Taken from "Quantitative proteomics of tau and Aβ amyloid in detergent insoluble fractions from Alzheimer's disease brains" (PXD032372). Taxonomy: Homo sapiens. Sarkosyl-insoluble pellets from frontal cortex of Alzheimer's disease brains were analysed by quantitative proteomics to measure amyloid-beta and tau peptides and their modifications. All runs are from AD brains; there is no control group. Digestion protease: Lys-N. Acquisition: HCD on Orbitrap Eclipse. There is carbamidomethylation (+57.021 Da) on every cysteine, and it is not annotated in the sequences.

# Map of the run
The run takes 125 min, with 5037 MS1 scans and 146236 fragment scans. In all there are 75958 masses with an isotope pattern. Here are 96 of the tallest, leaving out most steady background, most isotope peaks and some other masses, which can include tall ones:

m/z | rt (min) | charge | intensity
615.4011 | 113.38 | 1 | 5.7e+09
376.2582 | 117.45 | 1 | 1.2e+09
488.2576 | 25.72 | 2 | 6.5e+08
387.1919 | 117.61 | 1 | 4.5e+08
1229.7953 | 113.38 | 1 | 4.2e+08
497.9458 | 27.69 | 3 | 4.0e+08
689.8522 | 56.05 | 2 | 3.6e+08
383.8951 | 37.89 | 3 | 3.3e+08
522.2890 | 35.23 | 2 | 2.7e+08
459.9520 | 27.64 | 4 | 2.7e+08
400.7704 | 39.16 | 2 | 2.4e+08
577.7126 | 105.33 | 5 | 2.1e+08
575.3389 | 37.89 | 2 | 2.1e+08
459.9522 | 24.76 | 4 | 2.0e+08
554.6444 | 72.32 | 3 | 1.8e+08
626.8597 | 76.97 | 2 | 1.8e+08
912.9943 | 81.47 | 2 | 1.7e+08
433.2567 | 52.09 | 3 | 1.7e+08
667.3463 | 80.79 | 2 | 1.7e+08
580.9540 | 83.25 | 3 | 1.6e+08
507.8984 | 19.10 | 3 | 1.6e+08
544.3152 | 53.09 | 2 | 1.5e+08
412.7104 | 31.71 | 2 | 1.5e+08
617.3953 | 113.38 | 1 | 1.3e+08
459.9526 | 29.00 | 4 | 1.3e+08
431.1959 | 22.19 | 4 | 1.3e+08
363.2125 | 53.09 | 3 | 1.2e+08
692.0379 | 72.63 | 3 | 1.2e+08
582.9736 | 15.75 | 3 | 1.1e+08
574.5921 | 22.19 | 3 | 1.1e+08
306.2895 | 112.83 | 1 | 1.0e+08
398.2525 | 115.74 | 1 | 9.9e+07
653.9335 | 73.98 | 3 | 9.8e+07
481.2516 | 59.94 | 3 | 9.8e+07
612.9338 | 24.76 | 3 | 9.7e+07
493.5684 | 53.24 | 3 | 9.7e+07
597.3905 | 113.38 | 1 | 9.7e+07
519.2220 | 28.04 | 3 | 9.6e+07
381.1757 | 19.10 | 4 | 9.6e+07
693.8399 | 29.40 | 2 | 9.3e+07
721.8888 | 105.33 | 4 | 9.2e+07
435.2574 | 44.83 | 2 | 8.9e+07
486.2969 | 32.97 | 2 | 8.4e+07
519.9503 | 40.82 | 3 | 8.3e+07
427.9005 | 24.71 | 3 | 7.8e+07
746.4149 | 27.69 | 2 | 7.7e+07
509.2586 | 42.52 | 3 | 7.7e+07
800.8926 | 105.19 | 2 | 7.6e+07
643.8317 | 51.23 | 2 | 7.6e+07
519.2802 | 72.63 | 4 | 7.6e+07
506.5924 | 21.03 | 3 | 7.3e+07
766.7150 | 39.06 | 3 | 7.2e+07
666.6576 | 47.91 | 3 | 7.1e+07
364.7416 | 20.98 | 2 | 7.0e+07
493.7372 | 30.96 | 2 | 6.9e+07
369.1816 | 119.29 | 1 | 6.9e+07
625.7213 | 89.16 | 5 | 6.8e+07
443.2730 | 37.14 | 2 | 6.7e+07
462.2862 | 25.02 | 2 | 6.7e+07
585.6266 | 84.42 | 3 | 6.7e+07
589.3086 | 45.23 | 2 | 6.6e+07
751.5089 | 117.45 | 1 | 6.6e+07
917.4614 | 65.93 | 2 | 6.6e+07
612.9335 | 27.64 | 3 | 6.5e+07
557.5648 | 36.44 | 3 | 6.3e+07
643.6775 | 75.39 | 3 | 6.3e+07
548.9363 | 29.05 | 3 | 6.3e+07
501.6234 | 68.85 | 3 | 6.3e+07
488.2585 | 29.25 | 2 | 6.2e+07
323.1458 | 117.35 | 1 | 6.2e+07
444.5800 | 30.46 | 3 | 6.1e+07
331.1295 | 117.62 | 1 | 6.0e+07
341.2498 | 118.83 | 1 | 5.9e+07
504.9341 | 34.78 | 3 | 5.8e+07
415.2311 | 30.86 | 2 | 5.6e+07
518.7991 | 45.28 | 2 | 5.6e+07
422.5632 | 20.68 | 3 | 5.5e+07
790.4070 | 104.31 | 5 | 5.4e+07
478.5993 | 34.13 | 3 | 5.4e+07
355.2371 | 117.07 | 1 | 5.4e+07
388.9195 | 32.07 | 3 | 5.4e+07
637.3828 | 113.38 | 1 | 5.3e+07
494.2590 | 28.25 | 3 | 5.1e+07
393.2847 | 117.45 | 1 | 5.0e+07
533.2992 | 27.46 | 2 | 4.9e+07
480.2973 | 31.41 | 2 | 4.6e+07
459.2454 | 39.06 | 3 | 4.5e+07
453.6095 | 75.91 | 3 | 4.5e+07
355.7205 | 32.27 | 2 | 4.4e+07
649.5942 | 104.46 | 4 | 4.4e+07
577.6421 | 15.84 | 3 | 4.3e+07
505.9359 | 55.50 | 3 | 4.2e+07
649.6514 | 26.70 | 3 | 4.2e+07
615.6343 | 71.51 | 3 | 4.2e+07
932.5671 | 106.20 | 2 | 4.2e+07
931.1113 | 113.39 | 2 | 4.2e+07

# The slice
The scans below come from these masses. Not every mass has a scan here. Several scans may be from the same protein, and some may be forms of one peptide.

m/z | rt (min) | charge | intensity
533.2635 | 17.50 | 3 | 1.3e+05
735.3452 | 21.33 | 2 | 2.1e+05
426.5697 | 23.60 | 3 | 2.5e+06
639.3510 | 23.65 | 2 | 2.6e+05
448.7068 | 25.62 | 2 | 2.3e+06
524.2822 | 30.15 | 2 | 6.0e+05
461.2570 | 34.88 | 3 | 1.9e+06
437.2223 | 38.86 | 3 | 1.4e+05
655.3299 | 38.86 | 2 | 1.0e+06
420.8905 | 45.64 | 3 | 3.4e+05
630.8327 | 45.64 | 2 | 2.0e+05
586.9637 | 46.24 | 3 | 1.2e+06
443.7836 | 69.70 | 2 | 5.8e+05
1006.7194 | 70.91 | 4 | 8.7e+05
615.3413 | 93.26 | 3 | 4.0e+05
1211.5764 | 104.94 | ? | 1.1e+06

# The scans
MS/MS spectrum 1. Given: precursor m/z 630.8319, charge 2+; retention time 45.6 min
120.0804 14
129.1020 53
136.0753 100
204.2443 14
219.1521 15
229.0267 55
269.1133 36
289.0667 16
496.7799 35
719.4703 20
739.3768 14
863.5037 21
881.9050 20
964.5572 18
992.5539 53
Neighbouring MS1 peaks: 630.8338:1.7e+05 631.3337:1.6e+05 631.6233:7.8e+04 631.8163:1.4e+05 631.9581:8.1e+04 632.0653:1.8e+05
Matched peaks: Y immonium 136.08, b10 992.55, y2 269.11, b10(2+) 496.78, b9 863.50, a10 964.56
Rank 1: KLGHGLLSGEYS (fairly confident)
Protein: Ubiquitin carboxyl-terminal hydrolase 5 (USP5, P45974)

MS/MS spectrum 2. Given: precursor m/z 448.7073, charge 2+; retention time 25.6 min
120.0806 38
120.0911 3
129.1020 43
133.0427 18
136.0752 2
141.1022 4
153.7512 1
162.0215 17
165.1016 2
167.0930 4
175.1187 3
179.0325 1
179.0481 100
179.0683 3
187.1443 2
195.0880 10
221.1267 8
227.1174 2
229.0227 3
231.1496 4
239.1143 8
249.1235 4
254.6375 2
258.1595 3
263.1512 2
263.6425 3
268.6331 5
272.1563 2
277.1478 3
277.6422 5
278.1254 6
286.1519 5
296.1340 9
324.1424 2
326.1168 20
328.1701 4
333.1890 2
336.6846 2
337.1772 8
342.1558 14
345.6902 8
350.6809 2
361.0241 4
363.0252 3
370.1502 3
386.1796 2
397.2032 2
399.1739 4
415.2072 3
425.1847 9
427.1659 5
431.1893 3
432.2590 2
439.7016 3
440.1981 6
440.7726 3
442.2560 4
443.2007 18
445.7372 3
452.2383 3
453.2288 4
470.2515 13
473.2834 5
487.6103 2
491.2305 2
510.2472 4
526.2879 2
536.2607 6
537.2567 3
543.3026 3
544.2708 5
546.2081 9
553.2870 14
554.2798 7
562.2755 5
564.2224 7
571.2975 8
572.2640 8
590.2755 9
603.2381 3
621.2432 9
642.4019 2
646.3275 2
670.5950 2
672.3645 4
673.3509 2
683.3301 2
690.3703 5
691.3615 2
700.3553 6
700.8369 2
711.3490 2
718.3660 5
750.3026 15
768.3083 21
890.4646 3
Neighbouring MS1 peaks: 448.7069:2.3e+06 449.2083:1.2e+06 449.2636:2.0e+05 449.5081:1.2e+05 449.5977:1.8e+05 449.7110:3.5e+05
Matched peaks: y1 179.05, F immonium 120.08, y6 768.31, y2 326.12, C(cam) immonium 133.04, FGHT internal 443.20, y6-H2O 750.30, b5-H2O 553.29, FGH internal 342.16, b4 470.25, GH internal 195.09, y5 621.24, GHT internal 296.13, y4-H2O 546.21, TF-CO internal 221.13, HT internal 239.11, b5 571.30, y4 564.22, precursor-NH3(2+) 440.20, b6-H2O 700.36, GHT-H2O internal 278.13, y3 427.17, b6 718.37, b5-NH3(2+) 277.64, a6 690.37, b5(2+) 286.15, GH-CO internal 167.09, TF internal 249.12, a4 442.26, b4-NH3 453.23, precursor-H2O(2+) 439.70, b5-H2O(2+) 277.15, b4-H2O 452.24, a5 543.30, y5-H2O 603.24, b2-H2O 258.16, b4-NH3(2+) 227.12, b3 333.19, b6-H2O(2+) 350.68, HTF internal 386.18
Rank 1: KFGHTFC (confident)
Protein: Transcriptional activator protein Pur-alpha (PURA, Q00577)

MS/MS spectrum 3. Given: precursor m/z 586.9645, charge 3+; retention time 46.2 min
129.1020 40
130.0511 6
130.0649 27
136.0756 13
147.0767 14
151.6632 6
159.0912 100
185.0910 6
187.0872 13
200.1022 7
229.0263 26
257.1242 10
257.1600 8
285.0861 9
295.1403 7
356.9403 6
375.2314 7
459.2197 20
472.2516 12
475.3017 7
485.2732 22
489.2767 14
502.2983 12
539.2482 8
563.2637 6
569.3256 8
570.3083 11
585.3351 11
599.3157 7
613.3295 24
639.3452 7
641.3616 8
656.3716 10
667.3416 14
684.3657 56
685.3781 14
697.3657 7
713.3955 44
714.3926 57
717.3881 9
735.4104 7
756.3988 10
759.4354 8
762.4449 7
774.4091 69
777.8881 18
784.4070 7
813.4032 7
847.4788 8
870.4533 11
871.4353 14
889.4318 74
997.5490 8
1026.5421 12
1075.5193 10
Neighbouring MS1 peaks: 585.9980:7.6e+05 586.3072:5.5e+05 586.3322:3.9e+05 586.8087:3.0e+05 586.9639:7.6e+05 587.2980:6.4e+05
Matched peaks: W immonium 159.09, y8 889.43, y7 774.41, b6 684.37, b5 613.33, b4 485.27, b13(2+) 777.89, b6-NH3 667.34, y4 489.28, y8-H2O 871.44, y4-NH3 472.25, b7 870.45, a5 585.34, y9 1075.52, a6 656.37, y7-H2O 756.40, y6 717.39, b2 257.16, QA internal 200.10, b3-NH3(2+) 185.09
Rank 1: KQEVQAWDGEVRQVS (confident)
Protein: Ubiquitin carboxyl-terminal hydrolase 5 (USP5, P45974)

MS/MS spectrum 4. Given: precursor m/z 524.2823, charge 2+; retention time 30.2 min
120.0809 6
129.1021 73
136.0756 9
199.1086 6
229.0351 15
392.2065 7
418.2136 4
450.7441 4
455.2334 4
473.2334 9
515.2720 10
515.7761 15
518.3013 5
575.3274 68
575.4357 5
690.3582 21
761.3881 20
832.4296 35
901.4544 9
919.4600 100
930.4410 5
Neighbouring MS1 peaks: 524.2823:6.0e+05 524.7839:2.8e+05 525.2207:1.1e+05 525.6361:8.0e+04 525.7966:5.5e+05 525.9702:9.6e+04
Matched peaks: y9 919.46, y5 575.33, y8 832.43, y6 690.36, y7 761.39, precursor-H2O(2+) 515.27, b5 473.23, y9-H2O 901.45, b8(2+) 392.21, b2-NH3 199.11, F immonium 120.08, y4 518.30
Rank 1: KSAADGPRVF (confident)
Protein: Phenylalanine--tRNA ligase alpha subunit (FARSA, Q9Y285)

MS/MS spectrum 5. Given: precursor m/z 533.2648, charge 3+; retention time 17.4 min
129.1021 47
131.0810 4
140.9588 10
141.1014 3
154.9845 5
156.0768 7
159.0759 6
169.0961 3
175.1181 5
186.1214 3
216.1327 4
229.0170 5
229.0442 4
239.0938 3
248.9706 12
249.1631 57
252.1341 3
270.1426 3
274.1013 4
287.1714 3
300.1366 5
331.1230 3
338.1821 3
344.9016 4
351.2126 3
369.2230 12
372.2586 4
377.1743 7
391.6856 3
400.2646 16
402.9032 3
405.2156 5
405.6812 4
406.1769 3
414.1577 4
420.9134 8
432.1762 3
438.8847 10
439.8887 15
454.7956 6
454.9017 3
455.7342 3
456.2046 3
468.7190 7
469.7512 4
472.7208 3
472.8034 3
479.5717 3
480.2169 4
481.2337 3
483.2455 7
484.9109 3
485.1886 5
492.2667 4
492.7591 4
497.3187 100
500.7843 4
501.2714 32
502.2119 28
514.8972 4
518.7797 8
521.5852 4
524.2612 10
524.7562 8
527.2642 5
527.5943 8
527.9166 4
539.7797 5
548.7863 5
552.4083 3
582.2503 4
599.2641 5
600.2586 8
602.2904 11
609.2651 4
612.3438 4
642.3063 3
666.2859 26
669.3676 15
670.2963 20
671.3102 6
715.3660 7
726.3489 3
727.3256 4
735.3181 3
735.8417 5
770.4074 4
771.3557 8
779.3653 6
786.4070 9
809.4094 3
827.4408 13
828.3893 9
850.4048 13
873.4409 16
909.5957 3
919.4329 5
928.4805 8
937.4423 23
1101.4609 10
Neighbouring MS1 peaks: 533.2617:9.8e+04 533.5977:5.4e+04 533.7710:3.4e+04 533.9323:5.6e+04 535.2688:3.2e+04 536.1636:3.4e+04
Matched peaks: y4 497.32, y4(2+) 249.16, y1-H2O 129.10, b4 502.21, b6 670.30, y3 400.26, y6 669.37, y8 827.44, b11 1101.46, precursor-NH3(3+) 527.59, b7 771.36, y9 928.48, b7-H2O(2+) 377.17, TG internal 159.08, b5 599.26, precursor-H2O(3+) 527.26, b5(2+) 300.14, y11-H2O(2+) 539.78, y11(2+) 548.79, y8-H2O(2+) 405.22, b4-NH3 485.19, TGD internal 274.10, b5-NH3 582.25, y7 770.41, TG-CO internal 131.08, y5 612.34, b8-H2O(2+) 405.68, a6 642.31, PAT-H2O internal 252.13, b8-NH3(2+) 406.18, GTGD internal 331.12, PAT internal 270.14, PA internal 169.10, y9-H2O(2+) 455.73, PPR internal 351.21, b9-H2O(2+) 456.20, b14(2+) 726.35, PA-CO internal 141.10
Rank 1: KEEDPATGTGDPPRK (confident)
Protein: Ubiquitin carboxyl-terminal hydrolase 5 (USP5, P45974)

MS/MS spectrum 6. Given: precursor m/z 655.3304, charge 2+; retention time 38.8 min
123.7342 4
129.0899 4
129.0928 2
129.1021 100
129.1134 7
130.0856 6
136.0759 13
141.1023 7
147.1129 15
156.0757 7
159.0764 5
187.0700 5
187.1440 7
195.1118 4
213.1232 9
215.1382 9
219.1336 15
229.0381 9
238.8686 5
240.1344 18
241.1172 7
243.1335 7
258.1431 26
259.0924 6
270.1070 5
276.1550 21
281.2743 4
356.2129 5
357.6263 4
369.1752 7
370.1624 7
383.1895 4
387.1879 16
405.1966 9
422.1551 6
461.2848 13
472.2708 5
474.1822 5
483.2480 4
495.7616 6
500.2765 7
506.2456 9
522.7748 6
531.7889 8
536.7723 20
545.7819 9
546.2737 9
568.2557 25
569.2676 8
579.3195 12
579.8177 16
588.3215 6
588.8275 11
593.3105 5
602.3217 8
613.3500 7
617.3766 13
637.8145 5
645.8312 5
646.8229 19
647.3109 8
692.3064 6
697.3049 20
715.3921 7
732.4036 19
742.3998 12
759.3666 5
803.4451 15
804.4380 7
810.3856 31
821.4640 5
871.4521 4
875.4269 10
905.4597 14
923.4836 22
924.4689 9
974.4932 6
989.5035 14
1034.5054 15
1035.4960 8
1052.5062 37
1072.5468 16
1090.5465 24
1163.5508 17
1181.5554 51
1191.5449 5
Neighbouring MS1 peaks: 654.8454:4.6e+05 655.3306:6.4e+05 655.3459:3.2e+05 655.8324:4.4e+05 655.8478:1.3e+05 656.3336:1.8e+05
Matched peaks: y1-H2O 129.10, y9 1181.56, y8 1052.51, y6 810.39, b2 258.14, y4 568.26, y7 923.48, y2 276.16, y5 697.30, precursor-NH3(2+) 646.82, b2-H2O 240.13, b9 1163.55, b3 387.19, b8 1034.51, y1 147.11, b7 905.46, Y immonium 136.08, b6 742.40, EL-CO internal 215.14, y3 405.20, y8-NH3 1035.50, b2-NH3 241.12, EL internal 243.13, b3-NH3 370.16, b5 613.35, b3-H2O 369.18, b4 500.28, y1-NH3 130.09, EYE internal 422.16, EE internal 259.09, b4-NH3 483.25
Rank 1: KEELLEYEEK (confident)
Protein: Ubiquitin carboxyl-terminal hydrolase 5 (USP5, P45974)
Probable co-eluting peptide: KGFKGVDAQGTLS, charge 2, m/z 654.35; its peaks: y2 219.13, b4 461.28, b6 617.38, b7 732.40, b8 803.45

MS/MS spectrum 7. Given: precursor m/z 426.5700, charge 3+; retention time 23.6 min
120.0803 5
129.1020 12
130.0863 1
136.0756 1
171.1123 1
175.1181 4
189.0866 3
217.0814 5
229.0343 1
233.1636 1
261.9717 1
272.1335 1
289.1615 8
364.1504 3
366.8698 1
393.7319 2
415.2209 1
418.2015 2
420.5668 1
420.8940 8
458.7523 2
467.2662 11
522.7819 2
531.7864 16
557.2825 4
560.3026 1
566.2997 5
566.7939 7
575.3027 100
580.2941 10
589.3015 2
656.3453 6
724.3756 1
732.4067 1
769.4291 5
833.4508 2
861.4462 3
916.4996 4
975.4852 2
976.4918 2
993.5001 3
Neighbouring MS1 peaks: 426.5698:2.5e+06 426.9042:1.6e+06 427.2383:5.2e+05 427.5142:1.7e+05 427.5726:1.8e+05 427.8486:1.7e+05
Matched peaks: y9(2+) 575.30, y8(2+) 531.79, y7(2+) 467.27, precursor-NH3(3+) 420.89, y2 289.16, y9-NH3(2+) 566.79, y5-NH3 656.35, y6-NH3 769.43, SE internal 217.08, y9-H2O(2+) 566.30, F immonium 120.08, y4-NH3 557.28, y1 175.12, y7-NH3 916.50, SE-CO internal 189.09, SEF internal 364.15, y3 418.20, y7-NH3(2+) 458.75, y8-H2O(2+) 522.78, y6(2+) 393.73, precursor-H2O(3+) 420.57, y2-NH3 272.13
Rank 1: KSEFLVRENR (confident)
Protein: Transcriptional activator protein Pur-alpha (PURA, Q00577) (or a close relative)

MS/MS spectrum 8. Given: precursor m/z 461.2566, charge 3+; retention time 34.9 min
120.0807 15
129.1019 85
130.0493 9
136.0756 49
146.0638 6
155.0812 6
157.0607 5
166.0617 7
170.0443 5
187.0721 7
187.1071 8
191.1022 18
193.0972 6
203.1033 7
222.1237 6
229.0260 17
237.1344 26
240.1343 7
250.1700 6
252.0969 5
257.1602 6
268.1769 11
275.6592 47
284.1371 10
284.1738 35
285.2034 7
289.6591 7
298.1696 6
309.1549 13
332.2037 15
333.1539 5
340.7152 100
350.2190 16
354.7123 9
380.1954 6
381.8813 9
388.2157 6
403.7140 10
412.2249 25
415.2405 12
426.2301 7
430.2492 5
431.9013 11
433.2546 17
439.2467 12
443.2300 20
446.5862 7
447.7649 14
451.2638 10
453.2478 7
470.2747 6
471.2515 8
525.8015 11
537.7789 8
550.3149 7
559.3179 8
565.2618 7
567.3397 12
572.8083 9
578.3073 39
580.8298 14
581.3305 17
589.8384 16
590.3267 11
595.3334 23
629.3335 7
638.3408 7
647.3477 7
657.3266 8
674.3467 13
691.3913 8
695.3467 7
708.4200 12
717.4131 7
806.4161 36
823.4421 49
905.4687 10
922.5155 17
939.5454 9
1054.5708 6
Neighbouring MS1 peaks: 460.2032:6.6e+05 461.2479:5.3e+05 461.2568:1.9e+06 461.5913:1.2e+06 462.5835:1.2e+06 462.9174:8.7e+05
Matched peaks: b6 823.44, Y immonium 136.08, b4-NH3 578.31, b6-NH3 806.42, b6(2+) 412.22, b4 595.33, y4-NH3 443.23, b9-NH3(2+) 581.33, b7 922.52, b9(2+) 589.84, F immonium 120.08, b9-H2O(2+) 580.83, y6 674.35, b5 708.42, a4 567.34, b3-NH3 415.24, b2-NH3 268.18, b8(2+) 525.80, b6-NH3(2+) 403.71, b5(2+) 354.71, DVKQ internal 471.25, y5 559.32, y6-NH3 657.33, b5-NH3 691.39, b4-NH3(2+) 289.66, b10-NH3(2+) 638.34, y2-NH3 187.07, b2 285.20, b7-NH3(2+) 453.25, b4(2+) 298.17, VKQN internal 470.27
Rank 1: KRFYLDVKQNA (confident)
Protein: Transcriptional activator protein Pur-alpha (PURA, Q00577) (or a close relative)

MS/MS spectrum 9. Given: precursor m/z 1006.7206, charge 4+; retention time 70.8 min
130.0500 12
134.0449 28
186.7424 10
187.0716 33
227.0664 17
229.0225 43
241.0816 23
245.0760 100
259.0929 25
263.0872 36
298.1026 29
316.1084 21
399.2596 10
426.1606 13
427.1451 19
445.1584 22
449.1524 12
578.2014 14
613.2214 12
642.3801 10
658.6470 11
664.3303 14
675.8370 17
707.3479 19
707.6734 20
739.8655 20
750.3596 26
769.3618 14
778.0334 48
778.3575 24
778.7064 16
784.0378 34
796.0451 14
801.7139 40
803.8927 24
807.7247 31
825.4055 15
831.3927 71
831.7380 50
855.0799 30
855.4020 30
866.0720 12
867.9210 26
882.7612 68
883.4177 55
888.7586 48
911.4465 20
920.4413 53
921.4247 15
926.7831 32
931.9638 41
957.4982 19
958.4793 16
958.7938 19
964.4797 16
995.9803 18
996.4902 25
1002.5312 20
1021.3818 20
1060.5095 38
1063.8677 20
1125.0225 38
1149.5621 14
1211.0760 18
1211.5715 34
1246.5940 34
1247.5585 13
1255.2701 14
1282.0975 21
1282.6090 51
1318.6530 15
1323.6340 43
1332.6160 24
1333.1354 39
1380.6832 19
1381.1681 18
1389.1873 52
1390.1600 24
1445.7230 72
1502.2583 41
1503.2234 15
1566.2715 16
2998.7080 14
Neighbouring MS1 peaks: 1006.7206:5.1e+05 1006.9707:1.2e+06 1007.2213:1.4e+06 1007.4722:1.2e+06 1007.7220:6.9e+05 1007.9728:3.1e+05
Matched peaks: y2-H2O 245.08, b25(2+) 1445.72, b21(3+) 831.39, b24(2+) 1389.19, b22(2+)+i 1282.61, b23(3+) 888.76, b23-H2O(2+) 1323.63, b26(2+) 1502.26, b15(2+) 931.96, b17(2+) 1060.51, b18(2+) 1125.02, y2 263.09, b19(3+) 784.04, b32(3+) 1211.57, b21(2+) 1246.59, GE internal 187.07, b20(3+) 807.72, b22(3+) 855.08, y1 134.04, b14(2+) 867.92, b18(3+) 750.36, b16(2+)+i 996.49, EE internal 259.09, b13(2+) 803.89, b23(2+) 1332.62, EE-H2O internal 241.08, GEEE internal 445.16, b22(2+) 1282.10, b12(2+) 739.87, b8 957.50, b24-NH3(2+) 1380.68, b17(3+) 707.35, b20(2+) 1211.08, b16(2+) 995.98, b11(2+) 675.84, b27(2+) 1566.27, b30(3+) 1149.56, b16(3+) 664.33, y5 578.20, y4 449.15, ATLL internal 399.26
Rank 1: KRAACEQLHQQQQQQQEETAAATLLLQGEEEGEED (confident)
Protein: Transcriptional activator protein Pur-alpha (PURA, Q00577)

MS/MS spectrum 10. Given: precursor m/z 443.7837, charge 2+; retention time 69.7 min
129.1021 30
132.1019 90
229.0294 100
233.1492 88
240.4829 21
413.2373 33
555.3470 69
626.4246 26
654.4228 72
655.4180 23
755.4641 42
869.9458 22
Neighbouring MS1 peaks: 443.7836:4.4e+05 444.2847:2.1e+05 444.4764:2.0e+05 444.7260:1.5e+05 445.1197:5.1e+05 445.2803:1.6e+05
Matched peaks: y1 132.10, y2 233.15, b6 654.42, b5 555.35, b7 755.46, LAEV internal 413.24, a6 626.42
Rank 1: KLLAEVTL (fairly confident)
Protein: Phenylalanine--tRNA ligase alpha subunit (FARSA, Q9Y285)

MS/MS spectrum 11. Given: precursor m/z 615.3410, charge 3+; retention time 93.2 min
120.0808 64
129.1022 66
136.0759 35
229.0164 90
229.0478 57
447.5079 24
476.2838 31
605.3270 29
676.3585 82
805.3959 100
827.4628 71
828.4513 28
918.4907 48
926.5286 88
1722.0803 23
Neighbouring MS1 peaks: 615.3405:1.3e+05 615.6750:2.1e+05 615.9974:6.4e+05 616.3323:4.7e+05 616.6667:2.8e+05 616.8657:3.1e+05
Matched peaks: y7 805.40, b9 926.53, y6 676.36, b8 827.46, y8 918.49, y4 476.28, y5 605.33
Rank 1: KSLQALGEVIEAELRST (fairly confident)
Protein: Phenylalanine--tRNA ligase alpha subunit (FARSA, Q9Y285)

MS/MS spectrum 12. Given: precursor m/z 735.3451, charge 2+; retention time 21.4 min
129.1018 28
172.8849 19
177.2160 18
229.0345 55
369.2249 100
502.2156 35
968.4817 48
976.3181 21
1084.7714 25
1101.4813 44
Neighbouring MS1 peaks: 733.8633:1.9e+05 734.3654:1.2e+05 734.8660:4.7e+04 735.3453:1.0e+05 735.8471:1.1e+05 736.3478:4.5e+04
Relative to scan 5, this peptide measures about 128.10 Da lighter. Recurring here: that scan's b4 and b11. Moved by the same mass: that scan's y4 to 369.22 (y3 here).
Matched peaks: y3 369.22, y10 968.48, b11 1101.48, b4 502.22
Rank 1: KEEDPATGTGDPPR (tentative)
Protein: Ubiquitin carboxyl-terminal hydrolase 5 (USP5, P45974), if the peptide is right

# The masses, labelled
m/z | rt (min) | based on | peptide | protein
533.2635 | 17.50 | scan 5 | KEEDPATGTGDPPRK | USP5
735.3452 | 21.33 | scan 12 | KEEDPATGTGDPPR (uncertain) | USP5, if the peptide is right
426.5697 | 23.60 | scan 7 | KSEFLVRENR | PURA (or a close relative)
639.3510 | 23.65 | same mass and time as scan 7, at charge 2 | KSEFLVRENR | PURA (or a close relative)
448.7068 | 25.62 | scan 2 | KFGHTFC | PURA
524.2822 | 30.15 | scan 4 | KSAADGPRVF | FARSA
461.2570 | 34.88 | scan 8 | KRFYLDVKQNA | PURA (or a close relative)
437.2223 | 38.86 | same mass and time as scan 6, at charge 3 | KEELLEYEEK | USP5
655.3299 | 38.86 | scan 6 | KEELLEYEEK | USP5
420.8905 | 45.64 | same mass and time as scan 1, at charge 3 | KLGHGLLSGEYS | USP5
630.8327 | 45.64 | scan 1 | KLGHGLLSGEYS | USP5
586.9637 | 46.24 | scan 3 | KQEVQAWDGEVRQVS | USP5
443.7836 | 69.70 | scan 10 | KLLAEVTL | FARSA
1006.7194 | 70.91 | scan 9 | KRAACEQLHQQQQQQQEETAAATLLLQGEEEGEED | PURA
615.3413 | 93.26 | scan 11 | KSLQALGEVIEAELRST | FARSA
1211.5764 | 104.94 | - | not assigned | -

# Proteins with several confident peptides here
- Scans 1, 3, 5 and 6: 4 peptides of Ubiquitin carboxyl-terminal hydrolase 5 (USP5, P45974). These scans cover residues 80-94, 163-177, 379-390 and 499-508 of its 858 residues. Scan 12 may belong here too.
- Scans 2, 7, 8 and 9: 4 peptides of Transcriptional activator protein Pur-alpha (PURA, Q00577). These scans cover residues 71-81, 144-153, 266-272 and 288-322 of its 322 residues. 2 of the peptides could also come from a close relative.
- Scans 4, 10 and 11: 3 peptides of Phenylalanine--tRNA ligase alpha subunit (FARSA, Q9Y285). These scans cover residues 42-58, 117-126 and 163-170 of its 508 residues.